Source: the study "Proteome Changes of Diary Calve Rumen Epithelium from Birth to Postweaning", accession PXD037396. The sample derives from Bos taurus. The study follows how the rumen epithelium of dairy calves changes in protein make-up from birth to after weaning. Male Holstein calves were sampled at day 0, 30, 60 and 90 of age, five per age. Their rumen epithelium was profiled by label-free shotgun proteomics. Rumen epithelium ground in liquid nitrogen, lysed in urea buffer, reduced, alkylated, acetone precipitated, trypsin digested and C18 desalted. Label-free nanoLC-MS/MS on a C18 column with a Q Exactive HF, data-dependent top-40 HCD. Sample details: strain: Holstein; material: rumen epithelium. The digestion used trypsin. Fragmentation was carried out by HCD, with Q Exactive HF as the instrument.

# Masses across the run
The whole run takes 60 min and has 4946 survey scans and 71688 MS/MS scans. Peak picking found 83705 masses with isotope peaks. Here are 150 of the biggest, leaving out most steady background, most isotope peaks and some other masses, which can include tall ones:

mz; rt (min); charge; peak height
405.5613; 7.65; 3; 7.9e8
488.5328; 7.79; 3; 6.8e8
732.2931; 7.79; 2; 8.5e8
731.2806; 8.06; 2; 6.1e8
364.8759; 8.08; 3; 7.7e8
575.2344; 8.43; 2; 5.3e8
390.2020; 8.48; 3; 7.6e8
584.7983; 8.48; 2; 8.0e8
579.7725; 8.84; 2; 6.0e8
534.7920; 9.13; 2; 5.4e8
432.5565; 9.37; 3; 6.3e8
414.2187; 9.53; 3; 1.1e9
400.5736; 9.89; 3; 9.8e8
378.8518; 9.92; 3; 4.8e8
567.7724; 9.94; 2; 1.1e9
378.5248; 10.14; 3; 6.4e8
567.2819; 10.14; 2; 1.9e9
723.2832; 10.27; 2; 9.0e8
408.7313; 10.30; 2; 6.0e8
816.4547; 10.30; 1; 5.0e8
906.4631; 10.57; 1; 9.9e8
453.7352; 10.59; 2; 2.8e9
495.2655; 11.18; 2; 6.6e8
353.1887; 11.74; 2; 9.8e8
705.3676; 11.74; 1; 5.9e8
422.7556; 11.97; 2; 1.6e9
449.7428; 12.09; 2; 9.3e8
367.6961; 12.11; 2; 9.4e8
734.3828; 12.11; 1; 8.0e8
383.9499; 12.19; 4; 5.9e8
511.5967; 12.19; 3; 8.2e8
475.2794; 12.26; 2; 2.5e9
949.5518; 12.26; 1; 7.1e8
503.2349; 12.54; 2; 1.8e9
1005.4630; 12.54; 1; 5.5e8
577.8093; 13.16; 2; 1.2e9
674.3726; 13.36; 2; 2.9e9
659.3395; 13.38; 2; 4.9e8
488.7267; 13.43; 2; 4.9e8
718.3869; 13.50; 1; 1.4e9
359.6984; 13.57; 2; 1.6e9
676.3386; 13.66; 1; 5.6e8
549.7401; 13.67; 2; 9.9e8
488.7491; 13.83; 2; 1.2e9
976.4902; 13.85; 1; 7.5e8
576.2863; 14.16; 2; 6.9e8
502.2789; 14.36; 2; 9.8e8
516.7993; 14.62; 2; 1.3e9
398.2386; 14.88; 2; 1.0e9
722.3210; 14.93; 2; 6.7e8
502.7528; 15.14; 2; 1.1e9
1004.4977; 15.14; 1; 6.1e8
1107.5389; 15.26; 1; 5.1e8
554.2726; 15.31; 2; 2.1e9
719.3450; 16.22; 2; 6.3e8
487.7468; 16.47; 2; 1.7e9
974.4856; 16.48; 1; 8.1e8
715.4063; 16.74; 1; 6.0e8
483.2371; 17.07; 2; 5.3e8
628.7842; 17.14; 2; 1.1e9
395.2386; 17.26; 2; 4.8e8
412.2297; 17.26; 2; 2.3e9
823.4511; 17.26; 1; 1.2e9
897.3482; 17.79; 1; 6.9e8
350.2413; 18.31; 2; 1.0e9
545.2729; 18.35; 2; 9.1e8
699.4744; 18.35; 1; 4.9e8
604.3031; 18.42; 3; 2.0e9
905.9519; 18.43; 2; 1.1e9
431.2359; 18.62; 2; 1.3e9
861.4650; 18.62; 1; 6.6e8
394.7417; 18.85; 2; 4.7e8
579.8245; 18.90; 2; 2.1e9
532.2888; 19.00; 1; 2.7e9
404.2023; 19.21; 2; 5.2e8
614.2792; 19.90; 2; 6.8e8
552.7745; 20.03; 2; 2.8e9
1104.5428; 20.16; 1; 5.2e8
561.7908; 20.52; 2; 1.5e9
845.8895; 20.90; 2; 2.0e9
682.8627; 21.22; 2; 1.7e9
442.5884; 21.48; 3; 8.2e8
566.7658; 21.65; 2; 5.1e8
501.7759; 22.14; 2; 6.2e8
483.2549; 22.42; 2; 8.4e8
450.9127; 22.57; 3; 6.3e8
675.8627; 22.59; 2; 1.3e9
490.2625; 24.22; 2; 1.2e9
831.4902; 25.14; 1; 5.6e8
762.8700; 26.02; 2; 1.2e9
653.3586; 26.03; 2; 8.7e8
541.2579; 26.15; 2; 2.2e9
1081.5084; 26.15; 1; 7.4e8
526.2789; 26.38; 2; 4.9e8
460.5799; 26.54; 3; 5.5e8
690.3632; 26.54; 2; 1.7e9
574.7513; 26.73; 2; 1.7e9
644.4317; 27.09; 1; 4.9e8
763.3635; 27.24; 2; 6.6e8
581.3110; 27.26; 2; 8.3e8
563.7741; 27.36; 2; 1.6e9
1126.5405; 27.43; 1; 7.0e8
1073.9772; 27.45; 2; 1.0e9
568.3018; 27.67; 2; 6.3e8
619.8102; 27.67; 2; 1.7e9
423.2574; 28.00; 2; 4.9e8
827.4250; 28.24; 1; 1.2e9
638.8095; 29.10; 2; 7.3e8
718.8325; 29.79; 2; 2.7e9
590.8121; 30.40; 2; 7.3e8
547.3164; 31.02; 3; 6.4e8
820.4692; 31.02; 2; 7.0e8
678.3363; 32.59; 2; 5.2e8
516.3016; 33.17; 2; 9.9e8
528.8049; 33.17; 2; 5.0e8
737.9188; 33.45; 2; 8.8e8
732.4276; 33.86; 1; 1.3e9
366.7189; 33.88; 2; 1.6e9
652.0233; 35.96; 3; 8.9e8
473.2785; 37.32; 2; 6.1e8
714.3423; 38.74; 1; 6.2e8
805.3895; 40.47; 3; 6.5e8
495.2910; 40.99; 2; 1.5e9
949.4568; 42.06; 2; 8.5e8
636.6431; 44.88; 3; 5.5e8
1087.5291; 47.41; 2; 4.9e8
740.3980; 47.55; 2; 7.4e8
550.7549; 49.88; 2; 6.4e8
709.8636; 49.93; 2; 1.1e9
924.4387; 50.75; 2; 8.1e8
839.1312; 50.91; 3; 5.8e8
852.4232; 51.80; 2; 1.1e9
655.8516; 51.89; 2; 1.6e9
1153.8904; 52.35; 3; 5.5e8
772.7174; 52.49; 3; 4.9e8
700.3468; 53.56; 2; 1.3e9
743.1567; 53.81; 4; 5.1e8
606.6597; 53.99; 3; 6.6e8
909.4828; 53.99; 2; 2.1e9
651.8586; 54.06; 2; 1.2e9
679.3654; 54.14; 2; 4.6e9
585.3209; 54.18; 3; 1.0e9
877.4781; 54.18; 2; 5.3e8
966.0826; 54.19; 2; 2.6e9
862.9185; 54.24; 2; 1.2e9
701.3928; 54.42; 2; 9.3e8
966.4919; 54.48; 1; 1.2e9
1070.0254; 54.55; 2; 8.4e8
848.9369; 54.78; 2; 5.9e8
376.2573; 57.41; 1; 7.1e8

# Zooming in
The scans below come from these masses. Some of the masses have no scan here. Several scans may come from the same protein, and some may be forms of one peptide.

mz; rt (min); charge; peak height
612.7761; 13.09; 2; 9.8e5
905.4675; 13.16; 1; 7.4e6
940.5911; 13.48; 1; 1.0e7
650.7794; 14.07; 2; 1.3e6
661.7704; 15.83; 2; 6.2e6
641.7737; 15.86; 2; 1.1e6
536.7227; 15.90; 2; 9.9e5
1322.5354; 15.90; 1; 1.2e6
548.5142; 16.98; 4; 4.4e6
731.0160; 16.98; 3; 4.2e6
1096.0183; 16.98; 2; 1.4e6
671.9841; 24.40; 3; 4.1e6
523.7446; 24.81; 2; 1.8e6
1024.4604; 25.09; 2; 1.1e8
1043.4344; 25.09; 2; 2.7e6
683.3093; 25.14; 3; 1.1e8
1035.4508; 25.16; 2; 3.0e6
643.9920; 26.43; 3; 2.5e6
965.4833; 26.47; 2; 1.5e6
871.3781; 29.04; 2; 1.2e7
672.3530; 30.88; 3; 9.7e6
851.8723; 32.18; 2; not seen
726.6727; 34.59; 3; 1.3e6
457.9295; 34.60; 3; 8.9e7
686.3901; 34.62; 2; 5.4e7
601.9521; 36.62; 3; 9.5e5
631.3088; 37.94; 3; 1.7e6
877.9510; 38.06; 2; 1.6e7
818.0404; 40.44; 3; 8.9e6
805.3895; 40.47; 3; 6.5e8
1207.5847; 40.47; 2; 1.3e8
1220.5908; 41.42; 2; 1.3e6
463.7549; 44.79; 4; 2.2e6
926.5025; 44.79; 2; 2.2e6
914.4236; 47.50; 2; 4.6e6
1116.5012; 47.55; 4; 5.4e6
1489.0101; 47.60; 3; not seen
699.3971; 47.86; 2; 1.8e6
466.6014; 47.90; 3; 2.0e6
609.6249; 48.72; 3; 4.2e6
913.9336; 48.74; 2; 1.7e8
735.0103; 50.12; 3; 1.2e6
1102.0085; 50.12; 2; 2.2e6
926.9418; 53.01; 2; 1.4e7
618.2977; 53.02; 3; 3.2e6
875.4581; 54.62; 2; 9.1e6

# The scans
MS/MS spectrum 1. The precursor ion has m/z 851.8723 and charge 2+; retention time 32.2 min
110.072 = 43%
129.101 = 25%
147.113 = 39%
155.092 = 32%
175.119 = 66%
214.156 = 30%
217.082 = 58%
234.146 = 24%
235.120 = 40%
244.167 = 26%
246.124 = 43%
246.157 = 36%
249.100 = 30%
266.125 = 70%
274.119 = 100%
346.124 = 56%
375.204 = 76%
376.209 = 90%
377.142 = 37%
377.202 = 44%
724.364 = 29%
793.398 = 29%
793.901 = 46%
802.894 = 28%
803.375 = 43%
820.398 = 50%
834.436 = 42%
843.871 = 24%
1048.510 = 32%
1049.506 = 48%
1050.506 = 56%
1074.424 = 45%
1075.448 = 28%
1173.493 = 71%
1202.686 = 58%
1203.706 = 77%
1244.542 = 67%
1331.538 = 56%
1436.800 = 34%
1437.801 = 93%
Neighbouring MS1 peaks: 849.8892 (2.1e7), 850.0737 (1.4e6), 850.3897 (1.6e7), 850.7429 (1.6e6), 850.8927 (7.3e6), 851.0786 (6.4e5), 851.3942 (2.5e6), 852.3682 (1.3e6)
Putative peptide: SEELAVN(-17.03)DDLADSDAR
Confidence: very low
Alternative assignments: none found
Protein: Annexin A1 (ANXA1, P46193), if the peptide is right
Explained peaks: 175.119 y1 | 246.157 y2 | 1074.424 y10 | 1173.493 y11 | 1244.542 y12 | 217.082 b2 | 346.124 b3

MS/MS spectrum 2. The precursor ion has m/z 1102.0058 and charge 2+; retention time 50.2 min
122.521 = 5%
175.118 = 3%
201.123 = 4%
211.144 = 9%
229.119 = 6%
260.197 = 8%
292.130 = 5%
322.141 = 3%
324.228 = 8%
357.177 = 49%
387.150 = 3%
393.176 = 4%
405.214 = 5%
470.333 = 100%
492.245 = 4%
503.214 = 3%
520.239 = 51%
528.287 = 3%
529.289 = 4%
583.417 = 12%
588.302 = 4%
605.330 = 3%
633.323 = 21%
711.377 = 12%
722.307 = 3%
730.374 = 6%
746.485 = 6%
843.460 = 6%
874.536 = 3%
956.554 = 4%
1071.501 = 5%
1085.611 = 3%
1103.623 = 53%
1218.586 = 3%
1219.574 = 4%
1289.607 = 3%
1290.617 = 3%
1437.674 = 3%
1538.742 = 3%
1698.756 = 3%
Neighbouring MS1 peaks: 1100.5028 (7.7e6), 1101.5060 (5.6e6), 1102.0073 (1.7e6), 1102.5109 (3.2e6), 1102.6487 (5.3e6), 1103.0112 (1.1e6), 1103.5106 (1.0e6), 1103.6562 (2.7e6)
Putative peptide: SAYALC(+57.02)TFAFSTGDPNEPVR
Confidence: fairly high
Alternative assignments: none found
Protein: Inosine triphosphate pyrophosphatase (ITPA, Q2KIC5)
Explained peaks: 175.118 y1 | 711.377 y6 | 1071.501 y10 | 1289.607 y12 | 322.141 b3 | 393.176 b4 | 1290.617 y12 13C

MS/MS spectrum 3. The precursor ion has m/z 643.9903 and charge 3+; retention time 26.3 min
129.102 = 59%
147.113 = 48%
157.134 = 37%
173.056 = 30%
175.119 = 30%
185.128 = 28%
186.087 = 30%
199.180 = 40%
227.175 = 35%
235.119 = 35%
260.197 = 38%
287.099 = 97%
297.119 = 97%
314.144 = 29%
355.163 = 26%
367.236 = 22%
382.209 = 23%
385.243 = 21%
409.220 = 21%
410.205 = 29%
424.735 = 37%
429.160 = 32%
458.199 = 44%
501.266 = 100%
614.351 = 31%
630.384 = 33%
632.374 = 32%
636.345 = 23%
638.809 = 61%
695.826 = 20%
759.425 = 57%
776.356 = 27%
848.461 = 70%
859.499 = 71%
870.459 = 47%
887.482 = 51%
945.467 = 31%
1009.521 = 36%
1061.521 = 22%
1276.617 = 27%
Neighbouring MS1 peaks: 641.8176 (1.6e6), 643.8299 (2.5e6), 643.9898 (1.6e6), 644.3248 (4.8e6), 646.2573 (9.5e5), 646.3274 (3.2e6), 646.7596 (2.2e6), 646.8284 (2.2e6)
Putative peptide: QGQIINPSEDPHLPQEK
Confidence: high
Alternative assignments: none found
Protein: 2-oxoisovalerate dehydrogenase subunit alpha, mitochondrial (BCKDHA, P11178)
Explained peaks: 147.113 y1 | 501.266 y4 | 614.351 y5 | 848.461 y7 | 424.735 y7^2+ | 1276.617 y11 | 638.809 y11^2+ | 695.826 y12^2+ | 186.087 b2 | 314.144 b3 | 129.102 y1-H2O | 945.467 y8-H2O | 297.119 b3-NH3 | 409.220 b4-H2O | 410.205 b4-NH3 | 636.345 b6-H2O | 199.180 internal-II-CO | 227.175 internal-II | 235.119 internal-PH | 355.163 internal-PQE | 429.160 internal-PSED

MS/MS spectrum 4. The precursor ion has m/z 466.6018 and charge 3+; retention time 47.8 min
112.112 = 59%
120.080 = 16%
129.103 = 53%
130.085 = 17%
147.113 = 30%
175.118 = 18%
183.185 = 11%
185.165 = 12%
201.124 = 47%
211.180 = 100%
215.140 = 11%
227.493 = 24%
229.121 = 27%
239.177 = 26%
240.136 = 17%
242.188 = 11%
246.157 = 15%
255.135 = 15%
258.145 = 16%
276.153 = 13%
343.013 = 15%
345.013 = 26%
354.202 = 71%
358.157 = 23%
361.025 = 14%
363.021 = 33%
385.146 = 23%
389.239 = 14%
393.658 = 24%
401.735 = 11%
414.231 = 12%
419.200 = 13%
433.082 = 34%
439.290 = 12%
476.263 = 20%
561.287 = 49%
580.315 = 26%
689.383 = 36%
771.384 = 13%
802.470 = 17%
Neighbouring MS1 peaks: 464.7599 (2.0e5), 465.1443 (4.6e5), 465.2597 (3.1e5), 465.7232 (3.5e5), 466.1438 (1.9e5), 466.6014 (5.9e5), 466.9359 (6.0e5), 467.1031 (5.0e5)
Putative peptide: (+26.02)-VLDLELKGDIEK
Confidence: fairly high
Alternative assignments: none found
Protein: Annexin A1 (ANXA1, P46193)
Explained peaks: 147.113 y1 | 276.153 y2 | 389.239 y3 | 561.287 y5 | 689.383 y6 | 802.470 y7 | 401.735 y7^2+ | 580.315 y10^2+ | 239.177 b2 | 354.202 b3 | 129.103 y1-H2O | 130.085 y1-NH3 | 258.145 y2-H2O | 211.180 a2 | 242.188 internal-LK

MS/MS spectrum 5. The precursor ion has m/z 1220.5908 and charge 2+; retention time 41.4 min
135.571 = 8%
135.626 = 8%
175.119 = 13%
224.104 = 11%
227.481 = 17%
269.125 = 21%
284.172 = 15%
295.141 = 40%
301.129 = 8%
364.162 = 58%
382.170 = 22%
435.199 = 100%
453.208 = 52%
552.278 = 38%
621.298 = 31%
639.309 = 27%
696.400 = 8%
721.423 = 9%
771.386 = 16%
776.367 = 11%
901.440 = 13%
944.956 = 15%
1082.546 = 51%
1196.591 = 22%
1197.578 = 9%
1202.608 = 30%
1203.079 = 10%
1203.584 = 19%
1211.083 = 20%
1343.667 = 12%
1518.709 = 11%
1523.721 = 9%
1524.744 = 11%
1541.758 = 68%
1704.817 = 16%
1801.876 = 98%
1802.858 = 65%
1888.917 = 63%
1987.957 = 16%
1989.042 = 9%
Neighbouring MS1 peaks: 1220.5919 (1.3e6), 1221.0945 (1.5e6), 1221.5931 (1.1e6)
Putative peptide: (+26.02)-GGPGSAVSPYPTFNPSSDVEALHK
Confidence: fairly high
Alternative assignments: none found
Protein: Annexin A1 (ANXA1, P46193)
Explained peaks: 284.172 y2 | 696.400 y6 | 1082.546 y10 | 1196.591 y11 | 1343.667 y12 | 1541.758 y14 | 771.386 y14^2+ | 1704.817 y15 | 1801.876 y16 | 901.440 y16^2+ | 1888.917 y17 | 944.956 y17^2+ | 1987.957 y18 | 295.141 b4 | 382.170 b5 | 453.208 b6 | 552.278 b7 | 639.309 b8 | 1524.744 y14-NH3 | 364.162 b5-H2O | 435.199 b6-H2O | 621.298 b8-H2O

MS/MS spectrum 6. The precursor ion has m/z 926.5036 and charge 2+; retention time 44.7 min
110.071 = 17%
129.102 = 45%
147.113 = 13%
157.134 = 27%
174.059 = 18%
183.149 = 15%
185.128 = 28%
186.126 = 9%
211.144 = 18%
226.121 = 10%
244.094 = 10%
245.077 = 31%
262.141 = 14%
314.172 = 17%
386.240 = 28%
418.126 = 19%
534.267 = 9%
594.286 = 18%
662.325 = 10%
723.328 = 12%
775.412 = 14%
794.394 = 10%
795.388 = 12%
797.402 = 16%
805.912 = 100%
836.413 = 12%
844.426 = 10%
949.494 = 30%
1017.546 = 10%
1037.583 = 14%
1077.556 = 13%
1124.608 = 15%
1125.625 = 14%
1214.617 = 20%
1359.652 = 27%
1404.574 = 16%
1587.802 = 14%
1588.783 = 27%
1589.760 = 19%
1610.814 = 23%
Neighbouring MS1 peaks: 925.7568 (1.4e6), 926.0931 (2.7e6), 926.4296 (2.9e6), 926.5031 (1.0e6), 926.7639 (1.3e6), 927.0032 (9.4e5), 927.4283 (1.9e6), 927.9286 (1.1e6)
Putative peptide: LKPEGLHQLLEGFQDK
Confidence: high
Alternative assignments: none found
Protein: Inosine triphosphate pyrophosphatase (ITPA, Q2KIC5)
Explained peaks: 147.113 y1 | 262.141 y2 | 594.286 y5 | 723.328 y6 | 836.413 y7 | 949.494 y8 | 1077.556 y9 | 1214.617 y10 | 1610.814 y14 | 805.912 y14^2+ | 129.102 y1-H2O | 797.402 y14-NH3^2+ | 534.267 internal-PEGLH | 662.325 internal-PEGLHQ | 110.071 H immonium

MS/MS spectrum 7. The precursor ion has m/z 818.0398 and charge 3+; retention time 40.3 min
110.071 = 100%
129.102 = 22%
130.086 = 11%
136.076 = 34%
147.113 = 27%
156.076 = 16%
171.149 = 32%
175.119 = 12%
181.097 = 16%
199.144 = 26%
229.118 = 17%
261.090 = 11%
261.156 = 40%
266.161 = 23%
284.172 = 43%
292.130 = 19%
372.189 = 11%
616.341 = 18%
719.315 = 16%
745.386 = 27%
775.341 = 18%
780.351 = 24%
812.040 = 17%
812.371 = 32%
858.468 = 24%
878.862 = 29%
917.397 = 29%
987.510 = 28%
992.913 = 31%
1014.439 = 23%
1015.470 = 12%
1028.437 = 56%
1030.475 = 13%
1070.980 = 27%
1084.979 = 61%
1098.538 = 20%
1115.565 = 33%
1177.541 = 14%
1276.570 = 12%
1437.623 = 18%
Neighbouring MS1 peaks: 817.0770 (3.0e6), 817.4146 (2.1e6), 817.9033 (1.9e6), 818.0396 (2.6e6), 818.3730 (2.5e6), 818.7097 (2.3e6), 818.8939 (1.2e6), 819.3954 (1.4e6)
Putative peptide: GGPGSAVSPYPTFNPSSDVEALHK with a calcium ion in place of two protons (+37.947 Da) (unlocalised)
Confidence: low
Alternative assignments: MEPNDSTSTTMEEPDSLEVLVK (very low)
Different peptides fit this precursor.
Protein: Annexin A1 (ANXA1, P46193), if the peptide is right
Explained peaks, assuming the first: 147.113 y1 | 284.172 y2 | 129.102 y1-H2O | 130.086 y1-NH3 | 266.161 y2-H2O | 812.040 p-H2O^3+ | 812.371 p-NH3^3+ | 110.071 H immonium | 136.076 Y immonium

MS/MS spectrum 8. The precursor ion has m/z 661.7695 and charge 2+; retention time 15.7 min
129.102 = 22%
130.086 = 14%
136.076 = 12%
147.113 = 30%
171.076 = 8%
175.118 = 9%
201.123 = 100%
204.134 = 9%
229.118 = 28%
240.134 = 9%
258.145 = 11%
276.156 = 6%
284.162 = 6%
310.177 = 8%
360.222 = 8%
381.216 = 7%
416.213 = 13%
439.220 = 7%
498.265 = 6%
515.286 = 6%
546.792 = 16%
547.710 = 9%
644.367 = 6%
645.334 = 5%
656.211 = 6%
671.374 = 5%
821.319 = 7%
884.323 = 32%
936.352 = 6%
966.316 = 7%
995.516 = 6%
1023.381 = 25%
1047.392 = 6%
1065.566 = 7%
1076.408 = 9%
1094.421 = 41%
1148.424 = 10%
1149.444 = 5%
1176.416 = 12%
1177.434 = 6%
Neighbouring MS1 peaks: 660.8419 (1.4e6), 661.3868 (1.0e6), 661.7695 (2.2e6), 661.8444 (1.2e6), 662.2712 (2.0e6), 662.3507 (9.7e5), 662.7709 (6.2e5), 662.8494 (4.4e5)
Putative peptide: DIASDTSGDYEK with a sodium ion in place of a proton (+21.982 Da) (unlocalised)
Confidence: fairly high
Alternative assignments: none found
Protein: Annexin A1 (ANXA1, P46193)
Explained peaks: 147.113 y1 | 276.156 y2 | 439.220 y3 | 936.352 y8 | 1023.381 y9 | 1094.421 y10 | 547.710 y10^2+ | 229.118 b2 | 884.323 b9 | 1047.392 b10 | 1176.416 b11 | 129.102 y1-H2O | 130.086 y1-NH3 | 258.145 y2-H2O | 1076.408 y10-H2O | 201.123 a2 | 136.076 Y immonium

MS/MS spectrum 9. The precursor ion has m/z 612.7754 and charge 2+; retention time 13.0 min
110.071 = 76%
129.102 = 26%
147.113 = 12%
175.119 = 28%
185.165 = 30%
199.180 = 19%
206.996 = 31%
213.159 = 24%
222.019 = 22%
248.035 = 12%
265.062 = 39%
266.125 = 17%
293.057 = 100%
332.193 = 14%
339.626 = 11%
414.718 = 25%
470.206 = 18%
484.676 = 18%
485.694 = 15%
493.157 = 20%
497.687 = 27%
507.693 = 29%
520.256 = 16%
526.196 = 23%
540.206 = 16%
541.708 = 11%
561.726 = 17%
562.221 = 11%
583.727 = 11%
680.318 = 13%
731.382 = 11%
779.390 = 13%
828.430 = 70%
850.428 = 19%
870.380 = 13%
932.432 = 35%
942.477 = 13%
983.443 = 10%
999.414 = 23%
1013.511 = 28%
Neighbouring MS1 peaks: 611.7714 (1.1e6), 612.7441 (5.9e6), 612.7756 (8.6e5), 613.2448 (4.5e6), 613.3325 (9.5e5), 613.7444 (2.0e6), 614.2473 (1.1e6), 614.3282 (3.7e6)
Putative peptide: ADGMAVDTTSTR
Confidence: fairly high
Alternative assignments: none found
Protein: Zinc finger CCCH-type containing, antiviral 1 (ZC3HAV1, E1BCF8)
Explained peaks: 175.119 y1 | 680.318 y6 | 779.390 y7 | 850.428 y8
Probable co-eluting peptide: VLANPGNSQVAR, charge 2, m/z 613.33; its peaks: 213.159 b2 | 731.382 y7 | 828.430 y8 | 942.477 y9 | 1013.511 y10

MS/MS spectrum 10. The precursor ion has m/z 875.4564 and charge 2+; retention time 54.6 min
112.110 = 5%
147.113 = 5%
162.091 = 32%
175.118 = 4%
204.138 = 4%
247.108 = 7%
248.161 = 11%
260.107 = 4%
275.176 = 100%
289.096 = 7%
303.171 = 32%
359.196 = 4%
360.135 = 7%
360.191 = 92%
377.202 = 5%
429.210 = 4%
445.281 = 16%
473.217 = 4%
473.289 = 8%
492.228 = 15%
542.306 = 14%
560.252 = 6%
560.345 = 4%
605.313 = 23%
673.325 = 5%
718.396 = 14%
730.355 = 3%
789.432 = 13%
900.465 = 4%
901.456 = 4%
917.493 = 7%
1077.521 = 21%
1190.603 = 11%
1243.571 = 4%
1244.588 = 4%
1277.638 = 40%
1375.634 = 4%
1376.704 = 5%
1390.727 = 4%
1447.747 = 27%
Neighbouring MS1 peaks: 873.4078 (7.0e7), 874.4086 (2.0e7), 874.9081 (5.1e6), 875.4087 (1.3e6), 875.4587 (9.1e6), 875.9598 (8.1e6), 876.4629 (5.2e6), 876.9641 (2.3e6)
Putative peptide: (+26.02)-LYGISLC(+57.02)QAILDETK
Confidence: medium
Alternative assignments: none found
Protein: Annexin A1 (ANXA1, P46193), if the peptide is right
Explained peaks: 147.113 y1 | 248.161 y2 | 377.202 y3 | 492.228 y4 | 605.313 y5 | 718.396 y6 | 789.432 y7 | 917.493 y8 | 1077.521 y9 | 1190.603 y10 | 1277.638 y11 | 1390.727 y12 | 1447.747 y13 | 303.171 b2 | 360.191 b3 | 359.196 y3-H2O | 900.465 y8-NH3 | 112.110 a1 | 275.176 a2 | 289.096 internal-C(+57.02)Q | 360.135 internal-C(+57.02)QA | 473.217 internal-LC(+57.02)QA

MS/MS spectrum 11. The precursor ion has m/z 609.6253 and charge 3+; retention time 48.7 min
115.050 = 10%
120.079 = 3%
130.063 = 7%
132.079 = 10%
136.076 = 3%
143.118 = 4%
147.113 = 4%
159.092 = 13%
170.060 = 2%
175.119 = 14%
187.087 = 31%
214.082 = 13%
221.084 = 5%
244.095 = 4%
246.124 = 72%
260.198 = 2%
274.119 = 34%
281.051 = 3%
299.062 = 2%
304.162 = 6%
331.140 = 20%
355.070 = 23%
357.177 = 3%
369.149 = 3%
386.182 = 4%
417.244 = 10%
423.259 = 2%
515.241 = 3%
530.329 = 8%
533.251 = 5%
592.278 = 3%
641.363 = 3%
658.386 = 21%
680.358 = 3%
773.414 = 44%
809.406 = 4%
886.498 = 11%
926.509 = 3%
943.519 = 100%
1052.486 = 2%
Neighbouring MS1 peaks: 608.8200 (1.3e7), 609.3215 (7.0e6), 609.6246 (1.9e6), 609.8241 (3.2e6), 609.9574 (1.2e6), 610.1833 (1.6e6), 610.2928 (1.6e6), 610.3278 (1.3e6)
Putative peptide: QAWFIENEEQEYIK
Confidence: fairly high
Alternative assignments: none found
Protein: Annexin A1 (ANXA1, P46193)
Explained peaks: 147.113 y1 | 260.198 y2 | 423.259 y3 | 680.358 y5 | 809.406 y6 | 1052.486 y8 | 386.182 b3 | 533.251 b4 | 369.149 b3-NH3 | 515.241 b4-H2O | 120.079 F immonium | 136.076 Y immonium | 159.092 W immonium
Probable co-eluting peptide: SWGIDQIIER, charge 2, m/z 608.82; its peaks: 175.119 y1 | 274.119 b2 | 304.162 y2 | 331.140 b3 | 417.244 y3 | 530.329 y4 | 658.386 y5 | 773.414 y6 | 886.498 y7 | 943.519 y8

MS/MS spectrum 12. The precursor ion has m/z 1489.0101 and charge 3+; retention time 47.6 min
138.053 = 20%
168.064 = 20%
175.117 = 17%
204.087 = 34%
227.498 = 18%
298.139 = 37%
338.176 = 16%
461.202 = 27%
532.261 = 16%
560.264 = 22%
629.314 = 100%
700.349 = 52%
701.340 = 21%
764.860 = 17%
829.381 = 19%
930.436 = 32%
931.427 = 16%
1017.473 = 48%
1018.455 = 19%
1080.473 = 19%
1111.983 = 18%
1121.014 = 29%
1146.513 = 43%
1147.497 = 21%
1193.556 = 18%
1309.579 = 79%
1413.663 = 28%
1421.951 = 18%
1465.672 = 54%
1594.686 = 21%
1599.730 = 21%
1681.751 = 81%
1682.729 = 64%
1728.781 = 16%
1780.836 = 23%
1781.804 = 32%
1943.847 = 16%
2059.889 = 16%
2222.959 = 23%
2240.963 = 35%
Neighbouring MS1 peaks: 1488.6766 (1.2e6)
Putative peptide: AEPSPSREPELGYSVETTEYPEAYVSEGVYESTEAPGHYR as its M+2 isotope
Confidence: high
Alternative assignments: none found
Protein: Src substrate cortactin (CTTN, Q1RMR3)
Explained peaks: 175.117 y1 | 338.176 y2 | 532.261 y4 | 629.314 y5 | 700.349 y6 | 829.381 y7 | 930.436 y8 | 1017.473 y9 | 1146.513 y10 | 1309.579 y11 | 1465.672 y13 | 1594.686 y14 | 1681.751 y15 | 1780.836 y16 | 1943.847 y17 | 1121.014 y20^2+ | 298.139 b3 | 1193.556 b11 | 1413.663 b13 | 1728.781 b16 | 2222.959 y20-H2O | 1111.983 y20-H2O^2+ | 461.202 internal-YPEA

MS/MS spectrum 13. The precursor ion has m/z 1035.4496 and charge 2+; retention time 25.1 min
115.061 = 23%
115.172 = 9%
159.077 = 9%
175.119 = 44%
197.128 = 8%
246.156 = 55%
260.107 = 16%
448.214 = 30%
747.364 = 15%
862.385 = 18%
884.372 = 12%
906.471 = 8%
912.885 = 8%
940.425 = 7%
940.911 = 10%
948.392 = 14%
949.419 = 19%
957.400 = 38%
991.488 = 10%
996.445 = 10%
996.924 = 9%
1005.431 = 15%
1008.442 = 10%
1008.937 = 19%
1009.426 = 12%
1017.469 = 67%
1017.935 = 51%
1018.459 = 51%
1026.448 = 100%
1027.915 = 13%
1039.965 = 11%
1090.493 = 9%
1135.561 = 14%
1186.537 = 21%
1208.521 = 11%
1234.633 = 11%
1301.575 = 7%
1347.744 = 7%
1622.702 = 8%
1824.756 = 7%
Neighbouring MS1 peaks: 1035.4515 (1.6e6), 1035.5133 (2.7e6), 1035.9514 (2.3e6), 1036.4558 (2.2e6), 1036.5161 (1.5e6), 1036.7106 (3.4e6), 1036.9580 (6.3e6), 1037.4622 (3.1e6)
Putative peptide: GDRSEELAVNDDLADSDAR plus a sodium ion in place of a proton (+21.982 Da), site not determined
Confidence: low
Alternative assignments: none found
Protein: Annexin A1 (ANXA1, P46193), if the peptide is right
Explained peaks: 175.119 y1 | 246.156 y2 | 448.214 y4 | 747.364 y7 | 884.372 y8 | 949.419 y17^2+ | 1186.537 b11 | 1622.702 b15 | 1824.756 b17 | 912.885 b17^2+ | 948.392 b18^2+ | 862.385 y16-H2O^2+ | 940.911 y17-NH3^2+ | 940.425 b9-NH3 | 1026.448 p-H2O^2+

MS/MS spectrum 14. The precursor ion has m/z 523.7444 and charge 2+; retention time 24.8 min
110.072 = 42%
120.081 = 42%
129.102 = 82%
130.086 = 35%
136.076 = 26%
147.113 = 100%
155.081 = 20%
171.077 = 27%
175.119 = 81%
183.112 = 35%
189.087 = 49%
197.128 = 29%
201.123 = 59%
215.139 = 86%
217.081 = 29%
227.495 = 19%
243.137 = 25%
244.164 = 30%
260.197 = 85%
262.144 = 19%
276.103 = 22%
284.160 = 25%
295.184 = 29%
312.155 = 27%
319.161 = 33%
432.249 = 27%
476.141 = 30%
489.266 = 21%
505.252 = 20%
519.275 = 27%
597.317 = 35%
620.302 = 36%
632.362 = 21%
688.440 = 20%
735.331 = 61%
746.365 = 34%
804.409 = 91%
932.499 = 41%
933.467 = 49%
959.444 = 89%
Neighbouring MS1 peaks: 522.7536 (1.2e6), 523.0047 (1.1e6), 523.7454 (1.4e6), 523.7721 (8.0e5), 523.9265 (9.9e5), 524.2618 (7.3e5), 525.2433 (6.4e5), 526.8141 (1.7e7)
Putative peptide: SE(-18.01)IDMNDIK
Confidence: very low
Alternative assignments: S(-18.01)EIDMNDIK (very low); SEID(-18.01)MNDIK (very low)
These differ only in where the modification sits.
Protein: Annexin A1 (ANXA1, P46193), if the peptide is right
Explained peaks, assuming the first: 147.113 y1 | 260.197 y2 | 489.266 y4 | 620.302 y5 | 735.331 y6 | 959.444 y8 | 312.155 b3 | 129.102 y1-H2O | 130.086 y1-NH3 | 171.077 a2 | 284.160 a3 | 476.141 internal-DMND

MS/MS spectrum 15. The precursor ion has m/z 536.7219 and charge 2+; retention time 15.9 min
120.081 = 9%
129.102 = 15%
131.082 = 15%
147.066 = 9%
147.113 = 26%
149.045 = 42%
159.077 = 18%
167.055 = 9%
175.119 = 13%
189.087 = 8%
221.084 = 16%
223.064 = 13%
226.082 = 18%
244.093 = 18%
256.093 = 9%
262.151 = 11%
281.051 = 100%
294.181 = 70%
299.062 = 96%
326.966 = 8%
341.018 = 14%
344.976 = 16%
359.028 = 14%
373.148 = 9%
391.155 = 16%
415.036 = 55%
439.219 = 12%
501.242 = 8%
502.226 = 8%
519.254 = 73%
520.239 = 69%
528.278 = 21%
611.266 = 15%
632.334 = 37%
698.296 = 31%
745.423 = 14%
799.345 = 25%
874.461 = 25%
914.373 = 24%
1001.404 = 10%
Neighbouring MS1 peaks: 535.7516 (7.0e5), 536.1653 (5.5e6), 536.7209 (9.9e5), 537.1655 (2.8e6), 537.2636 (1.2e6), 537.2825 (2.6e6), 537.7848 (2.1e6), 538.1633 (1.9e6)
Putative peptide: ASDTSGDYEK
Confidence: high
Alternative assignments: none found
Protein: Annexin A1 (ANXA1, P46193)
Explained peaks: 147.113 y1 | 439.219 y3 | 611.266 y5 | 698.296 y6 | 799.345 y7 | 914.373 y8 | 1001.404 y9 | 159.077 b2 | 129.102 y1-H2O | 256.093 b3-H2O | 131.082 a2

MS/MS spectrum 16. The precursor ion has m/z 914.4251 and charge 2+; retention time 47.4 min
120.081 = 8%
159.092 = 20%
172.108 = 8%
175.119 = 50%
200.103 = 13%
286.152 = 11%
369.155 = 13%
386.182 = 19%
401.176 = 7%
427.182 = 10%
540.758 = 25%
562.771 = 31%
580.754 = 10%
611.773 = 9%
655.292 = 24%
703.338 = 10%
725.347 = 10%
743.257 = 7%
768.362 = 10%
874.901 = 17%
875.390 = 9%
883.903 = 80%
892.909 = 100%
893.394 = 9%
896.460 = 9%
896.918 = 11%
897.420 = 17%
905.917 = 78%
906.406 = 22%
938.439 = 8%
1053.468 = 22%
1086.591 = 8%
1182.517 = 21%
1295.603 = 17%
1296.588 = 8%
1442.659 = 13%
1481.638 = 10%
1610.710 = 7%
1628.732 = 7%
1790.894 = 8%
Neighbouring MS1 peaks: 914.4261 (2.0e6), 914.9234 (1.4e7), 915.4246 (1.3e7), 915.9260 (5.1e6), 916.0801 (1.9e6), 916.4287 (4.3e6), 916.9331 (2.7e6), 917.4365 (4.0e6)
Putative peptide: QAWFIEN(+0.98)EEQEYIK
Confidence: fairly high
Alternative assignments: none found
Protein: Annexin A1 (ANXA1, P46193)
Explained peaks: 938.439 y7 | 1053.468 y8 | 1182.517 y9 | 1295.603 y10 | 1442.659 y11 | 1628.732 y12 | 200.103 b2 | 386.182 b3 | 1610.710 y12-H2O | 369.155 b3-NH3 | 172.108 a2 | 905.917 p-NH3^2+ | 120.081 F immonium | 159.092 W immonium

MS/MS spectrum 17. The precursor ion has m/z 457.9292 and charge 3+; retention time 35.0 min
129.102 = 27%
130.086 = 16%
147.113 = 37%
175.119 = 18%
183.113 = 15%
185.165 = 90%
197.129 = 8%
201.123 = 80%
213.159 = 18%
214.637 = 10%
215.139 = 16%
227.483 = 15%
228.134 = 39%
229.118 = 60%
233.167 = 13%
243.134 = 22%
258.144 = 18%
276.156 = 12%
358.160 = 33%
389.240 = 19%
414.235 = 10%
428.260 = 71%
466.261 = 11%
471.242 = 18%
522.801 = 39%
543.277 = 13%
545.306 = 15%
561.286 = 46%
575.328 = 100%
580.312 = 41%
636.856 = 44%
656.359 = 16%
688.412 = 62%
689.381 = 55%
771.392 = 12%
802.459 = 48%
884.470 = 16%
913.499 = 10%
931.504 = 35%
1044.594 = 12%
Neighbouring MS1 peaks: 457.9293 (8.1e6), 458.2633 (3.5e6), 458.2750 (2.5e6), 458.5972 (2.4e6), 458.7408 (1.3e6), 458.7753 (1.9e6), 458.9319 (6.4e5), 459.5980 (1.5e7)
Compared with scan 4, this peptide measures about 26.02 Da lighter. Shared peaks include that scan's y1, y2, y3, y5, y6, y7 and y10^2+. Shifted by that mass: scan 4's b2 to 213.159.
Putative peptide: VLDLELKGDIEK
Confidence: high
Alternative assignments: none found
Protein: Annexin A1 (ANXA1, P46193)
Explained peaks: 147.113 y1 | 276.156 y2 | 389.240 y3 | 561.286 y5 | 689.381 y6 | 802.459 y7 | 931.504 y8 | 466.261 y8^2+ | 1044.594 y9 | 522.801 y9^2+ | 580.312 y10^2+ | 636.856 y11^2+ | 213.159 b2 | 129.102 y1-H2O | 130.086 y1-NH3 | 258.144 y2-H2O | 543.277 y5-H2O | 913.499 y8-H2O | 185.165 a2 | 201.123 internal-LD-CO | 215.139 internal-LE-CO | 229.118 internal-LD | 243.134 internal-LE | 358.160 internal-DLE | 414.235 internal-LKGD | 471.242 internal-LDLE

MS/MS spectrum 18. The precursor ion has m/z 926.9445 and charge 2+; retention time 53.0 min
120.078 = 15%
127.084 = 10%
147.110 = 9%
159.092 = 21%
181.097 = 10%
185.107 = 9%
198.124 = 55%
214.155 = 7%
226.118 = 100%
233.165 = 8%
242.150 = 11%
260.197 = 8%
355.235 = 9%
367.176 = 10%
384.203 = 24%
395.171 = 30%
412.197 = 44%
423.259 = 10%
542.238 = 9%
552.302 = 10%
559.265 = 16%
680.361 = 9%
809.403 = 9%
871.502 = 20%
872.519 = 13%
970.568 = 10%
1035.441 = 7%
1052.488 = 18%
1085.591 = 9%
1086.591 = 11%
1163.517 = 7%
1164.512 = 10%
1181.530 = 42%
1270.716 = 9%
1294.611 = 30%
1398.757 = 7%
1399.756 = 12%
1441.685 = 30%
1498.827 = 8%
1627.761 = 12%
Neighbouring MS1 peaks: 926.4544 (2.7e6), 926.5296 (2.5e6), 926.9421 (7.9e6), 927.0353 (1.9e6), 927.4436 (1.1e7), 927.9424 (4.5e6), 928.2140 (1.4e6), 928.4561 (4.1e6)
Compared with scan 11, the neutral mass is about 26.02 Da heavier. The peaks in common include that scan's y1, y2, y3, y5, y6 and y8. Moved by the same mass: that scan's b3 to 412.197, b4 to 559.265.
Putative peptide: (+26.02)-QAWFIENEEQEYIK
Confidence: fairly high
Alternative assignments: none found
Protein: Annexin A1 (ANXA1, P46193)
Explained peaks: 147.110 y1 | 260.197 y2 | 423.259 y3 | 552.302 y4 | 680.361 y5 | 809.403 y6 | 1052.488 y8 | 1181.530 y9 | 1294.611 y10 | 1441.685 y11 | 1627.761 y12 | 226.118 b2 | 412.197 b3 | 559.265 b4 | 1163.517 y9-H2O | 1164.512 y9-NH3 | 395.171 b3-NH3 | 542.238 b4-NH3 | 198.124 a2 | 384.203 a3 | 120.078 F immonium | 159.092 W immonium

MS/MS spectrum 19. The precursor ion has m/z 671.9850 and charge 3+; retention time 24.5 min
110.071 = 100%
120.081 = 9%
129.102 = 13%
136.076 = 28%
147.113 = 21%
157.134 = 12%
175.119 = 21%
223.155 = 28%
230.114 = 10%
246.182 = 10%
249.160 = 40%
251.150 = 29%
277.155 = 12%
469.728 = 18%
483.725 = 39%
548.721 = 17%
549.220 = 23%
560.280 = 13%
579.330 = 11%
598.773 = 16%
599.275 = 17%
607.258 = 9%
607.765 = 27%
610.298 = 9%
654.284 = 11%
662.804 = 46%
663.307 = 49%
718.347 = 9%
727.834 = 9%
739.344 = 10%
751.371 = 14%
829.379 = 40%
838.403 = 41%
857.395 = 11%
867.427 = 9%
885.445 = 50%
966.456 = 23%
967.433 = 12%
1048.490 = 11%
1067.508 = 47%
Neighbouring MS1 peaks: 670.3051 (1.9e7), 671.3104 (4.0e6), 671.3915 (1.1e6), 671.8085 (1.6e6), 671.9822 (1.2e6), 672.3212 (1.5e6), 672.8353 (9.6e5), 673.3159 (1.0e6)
Putative peptide: HLQTYGEHYPLDHFEK
Confidence: fairly high
Alternative assignments: none found
Protein: 2-oxoisovalerate dehydrogenase subunit alpha, mitochondrial (BCKDHA, P11178)
Explained peaks: 147.113 y1 | 560.280 y4 | 885.445 y7 | 1048.490 y8 | 251.150 b2 | 829.379 b7 | 966.456 b8 | 483.725 b8^2+ | 727.834 b12^2+ | 129.102 y1-H2O | 867.427 y7-H2O | 223.155 a2 | 230.114 internal-QT | 610.298 internal-PLDHF | 739.344 internal-PLDHFE | 110.071 H immonium | 120.081 F immonium | 136.076 Y immonium

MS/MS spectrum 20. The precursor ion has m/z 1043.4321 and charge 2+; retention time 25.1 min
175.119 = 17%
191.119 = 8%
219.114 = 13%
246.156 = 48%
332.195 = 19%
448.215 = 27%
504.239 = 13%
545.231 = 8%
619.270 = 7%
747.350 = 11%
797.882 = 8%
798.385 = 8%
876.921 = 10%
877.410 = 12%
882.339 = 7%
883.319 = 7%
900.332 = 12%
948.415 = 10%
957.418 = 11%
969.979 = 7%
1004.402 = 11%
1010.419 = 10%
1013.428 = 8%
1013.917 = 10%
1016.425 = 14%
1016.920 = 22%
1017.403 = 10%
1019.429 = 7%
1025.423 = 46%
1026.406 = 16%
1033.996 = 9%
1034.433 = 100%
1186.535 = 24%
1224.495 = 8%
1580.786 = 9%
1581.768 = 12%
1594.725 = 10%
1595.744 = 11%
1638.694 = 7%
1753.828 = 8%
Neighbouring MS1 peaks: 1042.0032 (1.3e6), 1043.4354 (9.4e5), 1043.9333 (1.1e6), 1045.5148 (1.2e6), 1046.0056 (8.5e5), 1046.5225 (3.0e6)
Putative peptide: GDRSEELAVNDDLADSDAR and a potassium ion in place of a proton (+37.956 Da), position not fixed by the fragments
Confidence: low
Alternative assignments: none found
Protein: Annexin A1 (ANXA1, P46193), if the peptide is right
Explained peaks: 175.119 y1 | 246.156 y2 | 448.215 y4 | 957.418 y17^2+ | 545.231 b5 | 1186.535 b11 | 882.339 y8-H2O | 883.319 y8-NH3 | 948.415 y17-H2O^2+ | 1034.433 p-H2O^2+

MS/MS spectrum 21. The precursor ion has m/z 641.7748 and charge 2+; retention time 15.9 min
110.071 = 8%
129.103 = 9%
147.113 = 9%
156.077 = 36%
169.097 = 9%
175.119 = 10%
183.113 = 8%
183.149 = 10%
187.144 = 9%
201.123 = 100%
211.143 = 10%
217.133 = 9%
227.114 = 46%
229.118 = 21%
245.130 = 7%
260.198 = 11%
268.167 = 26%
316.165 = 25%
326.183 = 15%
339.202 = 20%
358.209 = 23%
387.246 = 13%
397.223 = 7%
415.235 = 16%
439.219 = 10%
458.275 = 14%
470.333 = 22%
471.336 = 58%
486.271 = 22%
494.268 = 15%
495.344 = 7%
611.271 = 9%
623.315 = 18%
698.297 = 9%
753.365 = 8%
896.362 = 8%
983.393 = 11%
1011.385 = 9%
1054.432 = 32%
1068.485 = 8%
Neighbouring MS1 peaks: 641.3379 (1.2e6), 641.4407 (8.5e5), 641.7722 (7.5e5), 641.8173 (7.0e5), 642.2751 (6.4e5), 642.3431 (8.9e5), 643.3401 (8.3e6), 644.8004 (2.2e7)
Putative peptide: DIASDT(-18.01)SGDYEK
Confidence: low
Alternative assignments: DIASD(-18.01)TSGDYEK (very low); DIAS(-18.01)DTSGDYEK (very low)
These differ only in where the modification sits.
Protein: Annexin A1 (ANXA1, P46193)
Explained peaks, assuming the first: 147.113 y1 | 439.219 y3 | 611.271 y5 | 698.297 y6 | 896.362 y8 | 983.393 y9 | 1054.432 y10 | 229.118 b2 | 129.103 y1-H2O | 201.123 a2

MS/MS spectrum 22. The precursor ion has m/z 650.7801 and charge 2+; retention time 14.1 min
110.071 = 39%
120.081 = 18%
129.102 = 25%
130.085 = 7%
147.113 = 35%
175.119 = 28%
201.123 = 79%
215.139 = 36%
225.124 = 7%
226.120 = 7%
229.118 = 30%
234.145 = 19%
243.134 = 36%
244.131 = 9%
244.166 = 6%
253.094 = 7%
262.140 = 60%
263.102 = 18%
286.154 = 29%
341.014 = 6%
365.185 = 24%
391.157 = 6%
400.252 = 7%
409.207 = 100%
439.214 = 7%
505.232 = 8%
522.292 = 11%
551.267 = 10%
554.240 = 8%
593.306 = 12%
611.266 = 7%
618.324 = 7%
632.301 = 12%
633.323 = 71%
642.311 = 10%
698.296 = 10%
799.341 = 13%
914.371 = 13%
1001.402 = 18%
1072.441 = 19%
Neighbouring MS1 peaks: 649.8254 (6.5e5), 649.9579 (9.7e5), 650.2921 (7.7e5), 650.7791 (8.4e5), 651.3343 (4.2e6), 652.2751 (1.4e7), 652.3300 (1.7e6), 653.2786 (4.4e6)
Relative to scan 8, this peptide measures about 21.98 Da lighter. The peaks in common include scan 8's b2, y1 and y3. Moved by the same mass: scan 8's y8 to 914.371, y9 to 1001.402, y10 to 1072.441.
Putative peptide: DIASDTSGDYEK
Confidence: high
Alternative assignments: none found
Protein: Annexin A1 (ANXA1, P46193)
Explained peaks: 147.113 y1 | 439.214 y3 | 554.240 y4 | 611.266 y5 | 698.296 y6 | 799.341 y7 | 914.371 y8 | 1001.402 y9 | 1072.441 y10 | 229.118 b2 | 129.102 y1-H2O | 130.085 y1-NH3 | 201.123 a2

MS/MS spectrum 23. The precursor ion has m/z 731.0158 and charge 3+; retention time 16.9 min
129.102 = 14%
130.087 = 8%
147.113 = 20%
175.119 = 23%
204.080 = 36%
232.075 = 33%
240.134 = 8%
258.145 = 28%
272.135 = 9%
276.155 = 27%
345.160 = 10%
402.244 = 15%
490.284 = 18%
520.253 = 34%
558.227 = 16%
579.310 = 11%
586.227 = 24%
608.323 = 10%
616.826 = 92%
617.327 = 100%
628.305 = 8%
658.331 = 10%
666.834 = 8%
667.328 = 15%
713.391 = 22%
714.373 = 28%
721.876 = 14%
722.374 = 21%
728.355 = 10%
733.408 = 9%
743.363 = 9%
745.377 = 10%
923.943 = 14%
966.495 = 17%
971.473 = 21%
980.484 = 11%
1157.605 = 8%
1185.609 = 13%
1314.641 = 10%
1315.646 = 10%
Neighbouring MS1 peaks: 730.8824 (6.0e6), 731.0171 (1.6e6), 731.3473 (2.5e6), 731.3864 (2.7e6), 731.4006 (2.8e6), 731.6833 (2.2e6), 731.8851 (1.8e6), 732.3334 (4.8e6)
Putative peptide: C(+57.02)ALGWDHQEKPQLHESQK
Confidence: fairly high
Alternative assignments: none found
Protein: Src substrate cortactin (CTTN, Q1RMR3)
Explained peaks: 147.113 y1 | 628.305 y5 | 966.495 y8 | 923.943 y15^2+ | 980.484 y16^2+ | 232.075 b2 | 345.160 b3 | 129.102 y1-H2O | 130.087 y1-NH3 | 258.145 y2-NH3 | 971.473 y16-H2O^2+ | 204.080 a2

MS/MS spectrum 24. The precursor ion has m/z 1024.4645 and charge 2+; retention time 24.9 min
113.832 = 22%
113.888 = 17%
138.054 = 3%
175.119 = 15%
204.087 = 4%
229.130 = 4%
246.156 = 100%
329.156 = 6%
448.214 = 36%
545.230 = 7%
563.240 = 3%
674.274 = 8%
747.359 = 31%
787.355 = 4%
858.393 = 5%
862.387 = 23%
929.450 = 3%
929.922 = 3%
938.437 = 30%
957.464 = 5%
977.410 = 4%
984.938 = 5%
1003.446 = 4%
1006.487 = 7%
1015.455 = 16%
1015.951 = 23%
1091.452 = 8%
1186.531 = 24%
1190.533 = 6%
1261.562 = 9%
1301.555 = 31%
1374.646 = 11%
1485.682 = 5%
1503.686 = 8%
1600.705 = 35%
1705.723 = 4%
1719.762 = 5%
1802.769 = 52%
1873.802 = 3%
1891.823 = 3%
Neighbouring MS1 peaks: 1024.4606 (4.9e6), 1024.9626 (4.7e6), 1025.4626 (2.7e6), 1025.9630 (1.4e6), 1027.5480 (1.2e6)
Putative peptide: GDRSEELAVNDDLADSDAR
Confidence: high
Alternative assignments: none found
Protein: Annexin A1 (ANXA1, P46193)
Explained peaks: 175.119 y1 | 246.156 y2 | 448.214 y4 | 563.240 y5 | 747.359 y7 | 862.387 y8 | 977.410 y9 | 1091.452 y10 | 1190.533 y11 | 1261.562 y12 | 1374.646 y13 | 1503.686 y14 | 1719.762 y16 | 938.437 y17^2+ | 329.156 b3 | 545.230 b5 | 674.274 b6 | 787.355 b7 | 858.393 b8 | 957.464 b9 | 1186.531 b11 | 1301.555 b12 | 1485.682 b14 | 1600.705 b15 | 1802.769 b17 | 1873.802 b18 | 229.130 y2-NH3 | 929.922 y17-NH3^2+ | 1015.455 p-H2O^2+ | 1015.951 p-NH3^2+

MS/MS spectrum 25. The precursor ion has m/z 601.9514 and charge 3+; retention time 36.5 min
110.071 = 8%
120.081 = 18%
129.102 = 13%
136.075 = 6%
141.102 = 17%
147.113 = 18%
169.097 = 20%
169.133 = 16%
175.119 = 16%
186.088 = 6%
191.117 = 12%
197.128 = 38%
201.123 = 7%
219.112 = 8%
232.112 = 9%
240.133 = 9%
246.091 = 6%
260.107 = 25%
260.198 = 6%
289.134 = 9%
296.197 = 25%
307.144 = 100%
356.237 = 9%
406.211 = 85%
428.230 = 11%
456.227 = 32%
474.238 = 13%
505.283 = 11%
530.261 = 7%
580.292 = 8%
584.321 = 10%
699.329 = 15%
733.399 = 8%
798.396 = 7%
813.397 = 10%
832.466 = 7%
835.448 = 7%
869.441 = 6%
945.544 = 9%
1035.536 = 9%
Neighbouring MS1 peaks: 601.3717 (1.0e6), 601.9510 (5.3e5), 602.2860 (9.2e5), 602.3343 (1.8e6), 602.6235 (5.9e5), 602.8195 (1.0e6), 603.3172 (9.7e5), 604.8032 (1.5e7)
Putative peptide: NASTFEDVAAVSSSYQK
Confidence: fairly high
Alternative assignments: none found
Protein: Src substrate cortactin (CTTN, Q1RMR3)
Explained peaks: 147.113 y1 | 699.329 y6 | 798.396 y7 | 869.441 y8 | 186.088 b2 | 129.102 y1-H2O | 120.081 F immonium | 136.075 Y immonium

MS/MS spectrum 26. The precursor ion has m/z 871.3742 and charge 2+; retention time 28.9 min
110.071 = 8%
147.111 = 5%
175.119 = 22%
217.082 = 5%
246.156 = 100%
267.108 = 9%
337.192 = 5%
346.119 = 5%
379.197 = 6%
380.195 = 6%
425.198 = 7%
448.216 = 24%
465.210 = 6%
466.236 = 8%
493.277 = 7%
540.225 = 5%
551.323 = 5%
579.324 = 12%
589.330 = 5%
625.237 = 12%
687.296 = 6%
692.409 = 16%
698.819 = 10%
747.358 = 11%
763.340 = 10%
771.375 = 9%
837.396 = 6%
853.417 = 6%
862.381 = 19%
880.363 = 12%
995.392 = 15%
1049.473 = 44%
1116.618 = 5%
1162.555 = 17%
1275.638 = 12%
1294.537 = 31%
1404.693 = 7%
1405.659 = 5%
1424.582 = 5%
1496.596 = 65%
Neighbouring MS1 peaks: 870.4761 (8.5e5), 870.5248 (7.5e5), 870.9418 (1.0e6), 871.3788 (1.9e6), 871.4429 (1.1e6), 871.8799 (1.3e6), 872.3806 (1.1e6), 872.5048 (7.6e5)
Putative peptide: SEELAVNDDLADSDAR and a sodium ion in place of a proton (+21.982 Da), position not fixed by the fragments
Confidence: low
Alternative assignments: none found
Protein: Annexin A1 (ANXA1, P46193), if the peptide is right
Explained peaks: 175.119 y1 | 246.156 y2 | 448.216 y4 | 747.358 y7 | 862.381 y8 | 698.819 y13^2+ | 763.340 y14^2+ | 217.082 b2 | 880.363 b8 | 995.392 b9 | 1294.537 b12 | 1496.596 b14

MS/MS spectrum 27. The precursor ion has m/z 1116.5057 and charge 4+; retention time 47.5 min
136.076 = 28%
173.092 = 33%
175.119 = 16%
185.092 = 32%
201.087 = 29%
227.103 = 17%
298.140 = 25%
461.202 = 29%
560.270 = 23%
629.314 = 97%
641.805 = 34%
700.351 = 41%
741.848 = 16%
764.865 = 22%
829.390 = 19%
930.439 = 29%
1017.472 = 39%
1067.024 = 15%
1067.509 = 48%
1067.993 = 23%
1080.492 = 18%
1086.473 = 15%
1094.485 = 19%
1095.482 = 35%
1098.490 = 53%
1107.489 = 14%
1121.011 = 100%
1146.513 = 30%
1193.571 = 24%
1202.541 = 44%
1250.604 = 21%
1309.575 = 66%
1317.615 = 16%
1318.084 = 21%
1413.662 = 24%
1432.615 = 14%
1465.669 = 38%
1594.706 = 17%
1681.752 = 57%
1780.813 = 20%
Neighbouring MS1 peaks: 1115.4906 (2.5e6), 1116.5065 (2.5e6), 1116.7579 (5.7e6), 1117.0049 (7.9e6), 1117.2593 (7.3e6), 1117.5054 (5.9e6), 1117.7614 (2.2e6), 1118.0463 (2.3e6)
Putative peptide: AEPSPSREPELGYSVETTEYPEAYVSEGVYESTEAPGHYR
Confidence: high
Alternative assignments: none found
Protein: Src substrate cortactin (CTTN, Q1RMR3)
Explained peaks: 175.119 y1 | 629.314 y5 | 700.351 y6 | 829.390 y7 | 930.439 y8 | 1017.472 y9 | 1146.513 y10 | 1309.575 y11 | 1465.669 y13 | 1594.706 y14 | 1681.752 y15 | 1780.813 y16 | 1121.011 y20^2+ | 1202.541 y21^2+ | 1432.615 y25^2+ | 201.087 b2 | 298.140 b3 | 1080.492 b10 | 1193.571 b11 | 1250.604 b12 | 1413.662 b13 | 741.848 b14-H2O^2+ | 173.092 a2 | 185.092 internal-PS | 227.103 internal-EP | 461.202 internal-YPEA | 560.270 internal-PELGY | 136.076 Y immonium

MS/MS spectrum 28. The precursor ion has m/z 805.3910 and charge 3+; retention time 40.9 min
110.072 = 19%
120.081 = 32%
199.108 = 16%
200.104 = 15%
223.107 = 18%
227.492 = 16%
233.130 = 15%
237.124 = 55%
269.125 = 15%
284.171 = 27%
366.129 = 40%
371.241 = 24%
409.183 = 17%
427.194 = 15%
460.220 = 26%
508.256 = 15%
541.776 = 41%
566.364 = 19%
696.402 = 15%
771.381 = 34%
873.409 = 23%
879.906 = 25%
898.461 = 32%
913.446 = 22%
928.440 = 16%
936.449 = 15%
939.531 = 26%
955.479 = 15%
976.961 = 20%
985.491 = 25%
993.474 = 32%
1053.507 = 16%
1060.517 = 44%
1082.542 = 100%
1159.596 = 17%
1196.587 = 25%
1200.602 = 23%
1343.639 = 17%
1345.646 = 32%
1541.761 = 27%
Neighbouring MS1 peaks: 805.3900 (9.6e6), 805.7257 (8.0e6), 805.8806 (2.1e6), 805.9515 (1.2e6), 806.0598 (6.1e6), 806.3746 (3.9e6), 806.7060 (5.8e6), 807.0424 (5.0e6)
Compared with scan 5, the neutral mass is about 26.02 Da lighter. Recurring here: scan 5's y2, y6, y10, y11, y14 and y14^2+. Shifted by that mass: that scan's b4 to 269.125, b6 to 427.194.
Putative peptide: GGPGSAVSPYPTFNPSSDVEALHK
Confidence: fairly high
Alternative assignments: none found
Protein: Annexin A1 (ANXA1, P46193)
Explained peaks: 284.171 y2 | 696.402 y6 | 898.461 y8 | 985.491 y9 | 1082.542 y10 | 541.776 y10^2+ | 1196.587 y11 | 1541.761 y14 | 771.381 y14^2+ | 269.125 b4 | 427.194 b6 | 873.409 b10 | 936.449 y17-NH3^2+ | 409.183 b6-H2O | 508.256 b7-H2O | 1053.507 b12-H2O | 199.108 internal-PT | 460.220 internal-PTFN | 110.072 H immonium | 120.081 F immonium

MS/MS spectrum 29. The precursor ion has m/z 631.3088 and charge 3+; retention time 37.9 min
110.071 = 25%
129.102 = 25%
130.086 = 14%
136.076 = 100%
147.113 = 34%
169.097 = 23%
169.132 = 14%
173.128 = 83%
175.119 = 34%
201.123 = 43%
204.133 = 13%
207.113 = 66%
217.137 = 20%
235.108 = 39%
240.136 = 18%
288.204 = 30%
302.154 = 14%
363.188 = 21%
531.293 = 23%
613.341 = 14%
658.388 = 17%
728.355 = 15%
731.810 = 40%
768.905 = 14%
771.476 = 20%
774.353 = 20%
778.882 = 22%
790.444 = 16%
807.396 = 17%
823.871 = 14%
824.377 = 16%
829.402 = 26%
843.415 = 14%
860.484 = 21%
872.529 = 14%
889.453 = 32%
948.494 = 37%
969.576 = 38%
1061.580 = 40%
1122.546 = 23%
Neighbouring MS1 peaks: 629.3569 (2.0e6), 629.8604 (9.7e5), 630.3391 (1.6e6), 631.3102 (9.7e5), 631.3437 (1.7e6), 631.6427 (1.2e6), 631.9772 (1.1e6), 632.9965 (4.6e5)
Putative peptide: not identified

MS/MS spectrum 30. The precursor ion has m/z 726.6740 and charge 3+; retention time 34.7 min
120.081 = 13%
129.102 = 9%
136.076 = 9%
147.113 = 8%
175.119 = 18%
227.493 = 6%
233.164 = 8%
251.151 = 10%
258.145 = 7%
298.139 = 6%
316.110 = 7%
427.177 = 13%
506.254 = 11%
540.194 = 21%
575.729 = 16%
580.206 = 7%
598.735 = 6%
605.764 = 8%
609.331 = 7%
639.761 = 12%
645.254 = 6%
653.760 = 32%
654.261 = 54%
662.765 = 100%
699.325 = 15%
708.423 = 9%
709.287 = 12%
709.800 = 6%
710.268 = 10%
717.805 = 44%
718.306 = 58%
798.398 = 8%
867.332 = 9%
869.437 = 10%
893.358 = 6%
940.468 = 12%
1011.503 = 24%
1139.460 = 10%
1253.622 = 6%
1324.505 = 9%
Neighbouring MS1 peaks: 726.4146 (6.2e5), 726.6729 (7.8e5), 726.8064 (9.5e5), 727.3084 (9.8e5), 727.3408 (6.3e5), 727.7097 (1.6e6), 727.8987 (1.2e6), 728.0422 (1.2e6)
Relative to scan 25, this peptide measures about 374.17 Da heavier. Recurring here: scan 25's y1, y6, y7 and y8.
Putative peptide: MDKNASTFEDVAAVSSSYQK
Confidence: fairly high
Alternative assignments: none found
Protein: Src substrate cortactin (CTTN, Q1RMR3)
Explained peaks: 147.113 y1 | 699.325 y6 | 798.398 y7 | 869.437 y8 | 940.468 y9 | 1139.460 b10 | 129.102 y1-H2O | 258.145 y2-NH3 | 298.139 y5-NH3^2+ | 120.081 F immonium | 136.076 Y immonium

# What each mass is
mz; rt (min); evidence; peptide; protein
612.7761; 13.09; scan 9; ADGMAVDTTSTR; ZC3HAV1
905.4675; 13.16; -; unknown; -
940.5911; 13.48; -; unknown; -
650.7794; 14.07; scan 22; DIASDTSGDYEK; ANXA1
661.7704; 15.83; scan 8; DIASDTSGDYEK with a sodium ion in place of a proton (+21.982 Da); the site is not settled; ANXA1
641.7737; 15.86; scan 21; DIASDT(-18.01)SGDYEK (site uncertain); ANXA1
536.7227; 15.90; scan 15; ASDTSGDYEK; ANXA1
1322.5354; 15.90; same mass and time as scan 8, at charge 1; DIASDTSGDYEK with a sodium ion in place of a proton (+21.982 Da); the site is not settled; ANXA1
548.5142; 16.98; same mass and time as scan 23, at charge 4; C(+57.02)ALGWDHQEKPQLHESQK; CTTN
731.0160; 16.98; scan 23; C(+57.02)ALGWDHQEKPQLHESQK; CTTN
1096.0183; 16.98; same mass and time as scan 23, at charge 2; C(+57.02)ALGWDHQEKPQLHESQK; CTTN
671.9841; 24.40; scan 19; HLQTYGEHYPLDHFEK; BCKDHA
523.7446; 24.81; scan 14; SE(-18.01)IDMNDIK (only a guess); ANXA1, if the peptide is right
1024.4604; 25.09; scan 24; GDRSEELAVNDDLADSDAR; ANXA1
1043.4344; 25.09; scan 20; GDRSEELAVNDDLADSDAR + a potassium ion in place of a proton (+37.956 Da) (site open) (only a guess); ANXA1, if the peptide is right
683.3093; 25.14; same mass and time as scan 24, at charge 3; GDRSEELAVNDDLADSDAR; ANXA1
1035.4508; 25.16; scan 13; GDRSEELAVNDDLADSDAR plus a sodium ion in place of a proton (+21.982 Da), site not determined (only a guess); ANXA1, if the peptide is right
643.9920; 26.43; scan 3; QGQIINPSEDPHLPQEK; BCKDHA
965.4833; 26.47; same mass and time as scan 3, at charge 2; QGQIINPSEDPHLPQEK; BCKDHA
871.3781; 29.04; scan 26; SEELAVNDDLADSDAR, carrying a sodium ion in place of a proton (+21.982 Da) at an undetermined site (only a guess); ANXA1, if the peptide is right
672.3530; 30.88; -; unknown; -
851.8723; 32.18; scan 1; SEELAVN(-17.03)DDLADSDAR (only a guess); ANXA1, if the peptide is right
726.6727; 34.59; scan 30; MDKNASTFEDVAAVSSSYQK; CTTN
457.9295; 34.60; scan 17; VLDLELKGDIEK; ANXA1
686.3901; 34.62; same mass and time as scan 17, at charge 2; VLDLELKGDIEK; ANXA1
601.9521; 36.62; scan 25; NASTFEDVAAVSSSYQK; CTTN
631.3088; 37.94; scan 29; unknown; -
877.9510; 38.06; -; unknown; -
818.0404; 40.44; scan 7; GGPGSAVSPYPTFNPSSDVEALHK and a calcium ion in place of two protons (+37.947 Da), position not fixed by the fragments (only a guess); ANXA1, if the peptide is right
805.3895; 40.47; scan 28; GGPGSAVSPYPTFNPSSDVEALHK; ANXA1
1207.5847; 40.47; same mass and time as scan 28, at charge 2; GGPGSAVSPYPTFNPSSDVEALHK; ANXA1
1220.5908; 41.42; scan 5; (+26.02)-GGPGSAVSPYPTFNPSSDVEALHK; ANXA1
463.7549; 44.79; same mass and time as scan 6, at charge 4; LKPEGLHQLLEGFQDK; ITPA
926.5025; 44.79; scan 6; LKPEGLHQLLEGFQDK; ITPA
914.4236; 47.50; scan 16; QAWFIEN(+0.98)EEQEYIK; ANXA1
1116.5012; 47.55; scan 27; AEPSPSREPELGYSVETTEYPEAYVSEGVYESTEAPGHYR; CTTN
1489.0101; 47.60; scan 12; AEPSPSREPELGYSVETTEYPEAYVSEGVYESTEAPGHYR as its M+2 isotope; CTTN
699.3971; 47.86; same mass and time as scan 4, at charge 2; (+26.02)-VLDLELKGDIEK; ANXA1
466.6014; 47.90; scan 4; (+26.02)-VLDLELKGDIEK; ANXA1
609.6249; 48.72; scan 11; QAWFIENEEQEYIK; ANXA1
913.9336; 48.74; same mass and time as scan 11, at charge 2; QAWFIENEEQEYIK; ANXA1
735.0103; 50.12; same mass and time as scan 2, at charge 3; SAYALC(+57.02)TFAFSTGDPNEPVR; ITPA
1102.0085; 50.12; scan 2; SAYALC(+57.02)TFAFSTGDPNEPVR; ITPA
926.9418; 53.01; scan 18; (+26.02)-QAWFIENEEQEYIK; ANXA1
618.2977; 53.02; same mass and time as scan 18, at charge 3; (+26.02)-QAWFIENEEQEYIK; ANXA1
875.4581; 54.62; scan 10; (+26.02)-LYGISLC(+57.02)QAILDETK (uncertain); ANXA1, if the peptide is right

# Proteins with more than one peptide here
- Scans 2 and 6: 2 peptides of Inosine triphosphate pyrophosphatase (ITPA, Q2KIC5). These scans cover residues 95-130 of its 208 residues.
- Scans 3 and 19: 2 peptides of 2-oxoisovalerate dehydrogenase subunit alpha, mitochondrial (BCKDHA, P11178). These scans cover residues 95-111 and 440-455 of its 455 residues.
- Scans 4, 5, 8, 11, 15, 16, 17, 18, 21, 22, 24 and 28: 6 peptides of Annexin A1 (ANXA1, P46193). These scans cover residues 10-23, 30-53, 167-178, 186-204 and 251-262 of its 346 residues. Scans 1, 7, 10, 13, 14, 20 and 26 may belong here too.
- Scans 12, 23, 25, 27 and 30: 4 peptides of Src substrate cortactin (CTTN, Q1RMR3). These scans cover residues 246-263, 317-336 and 429-468 of its 538 residues.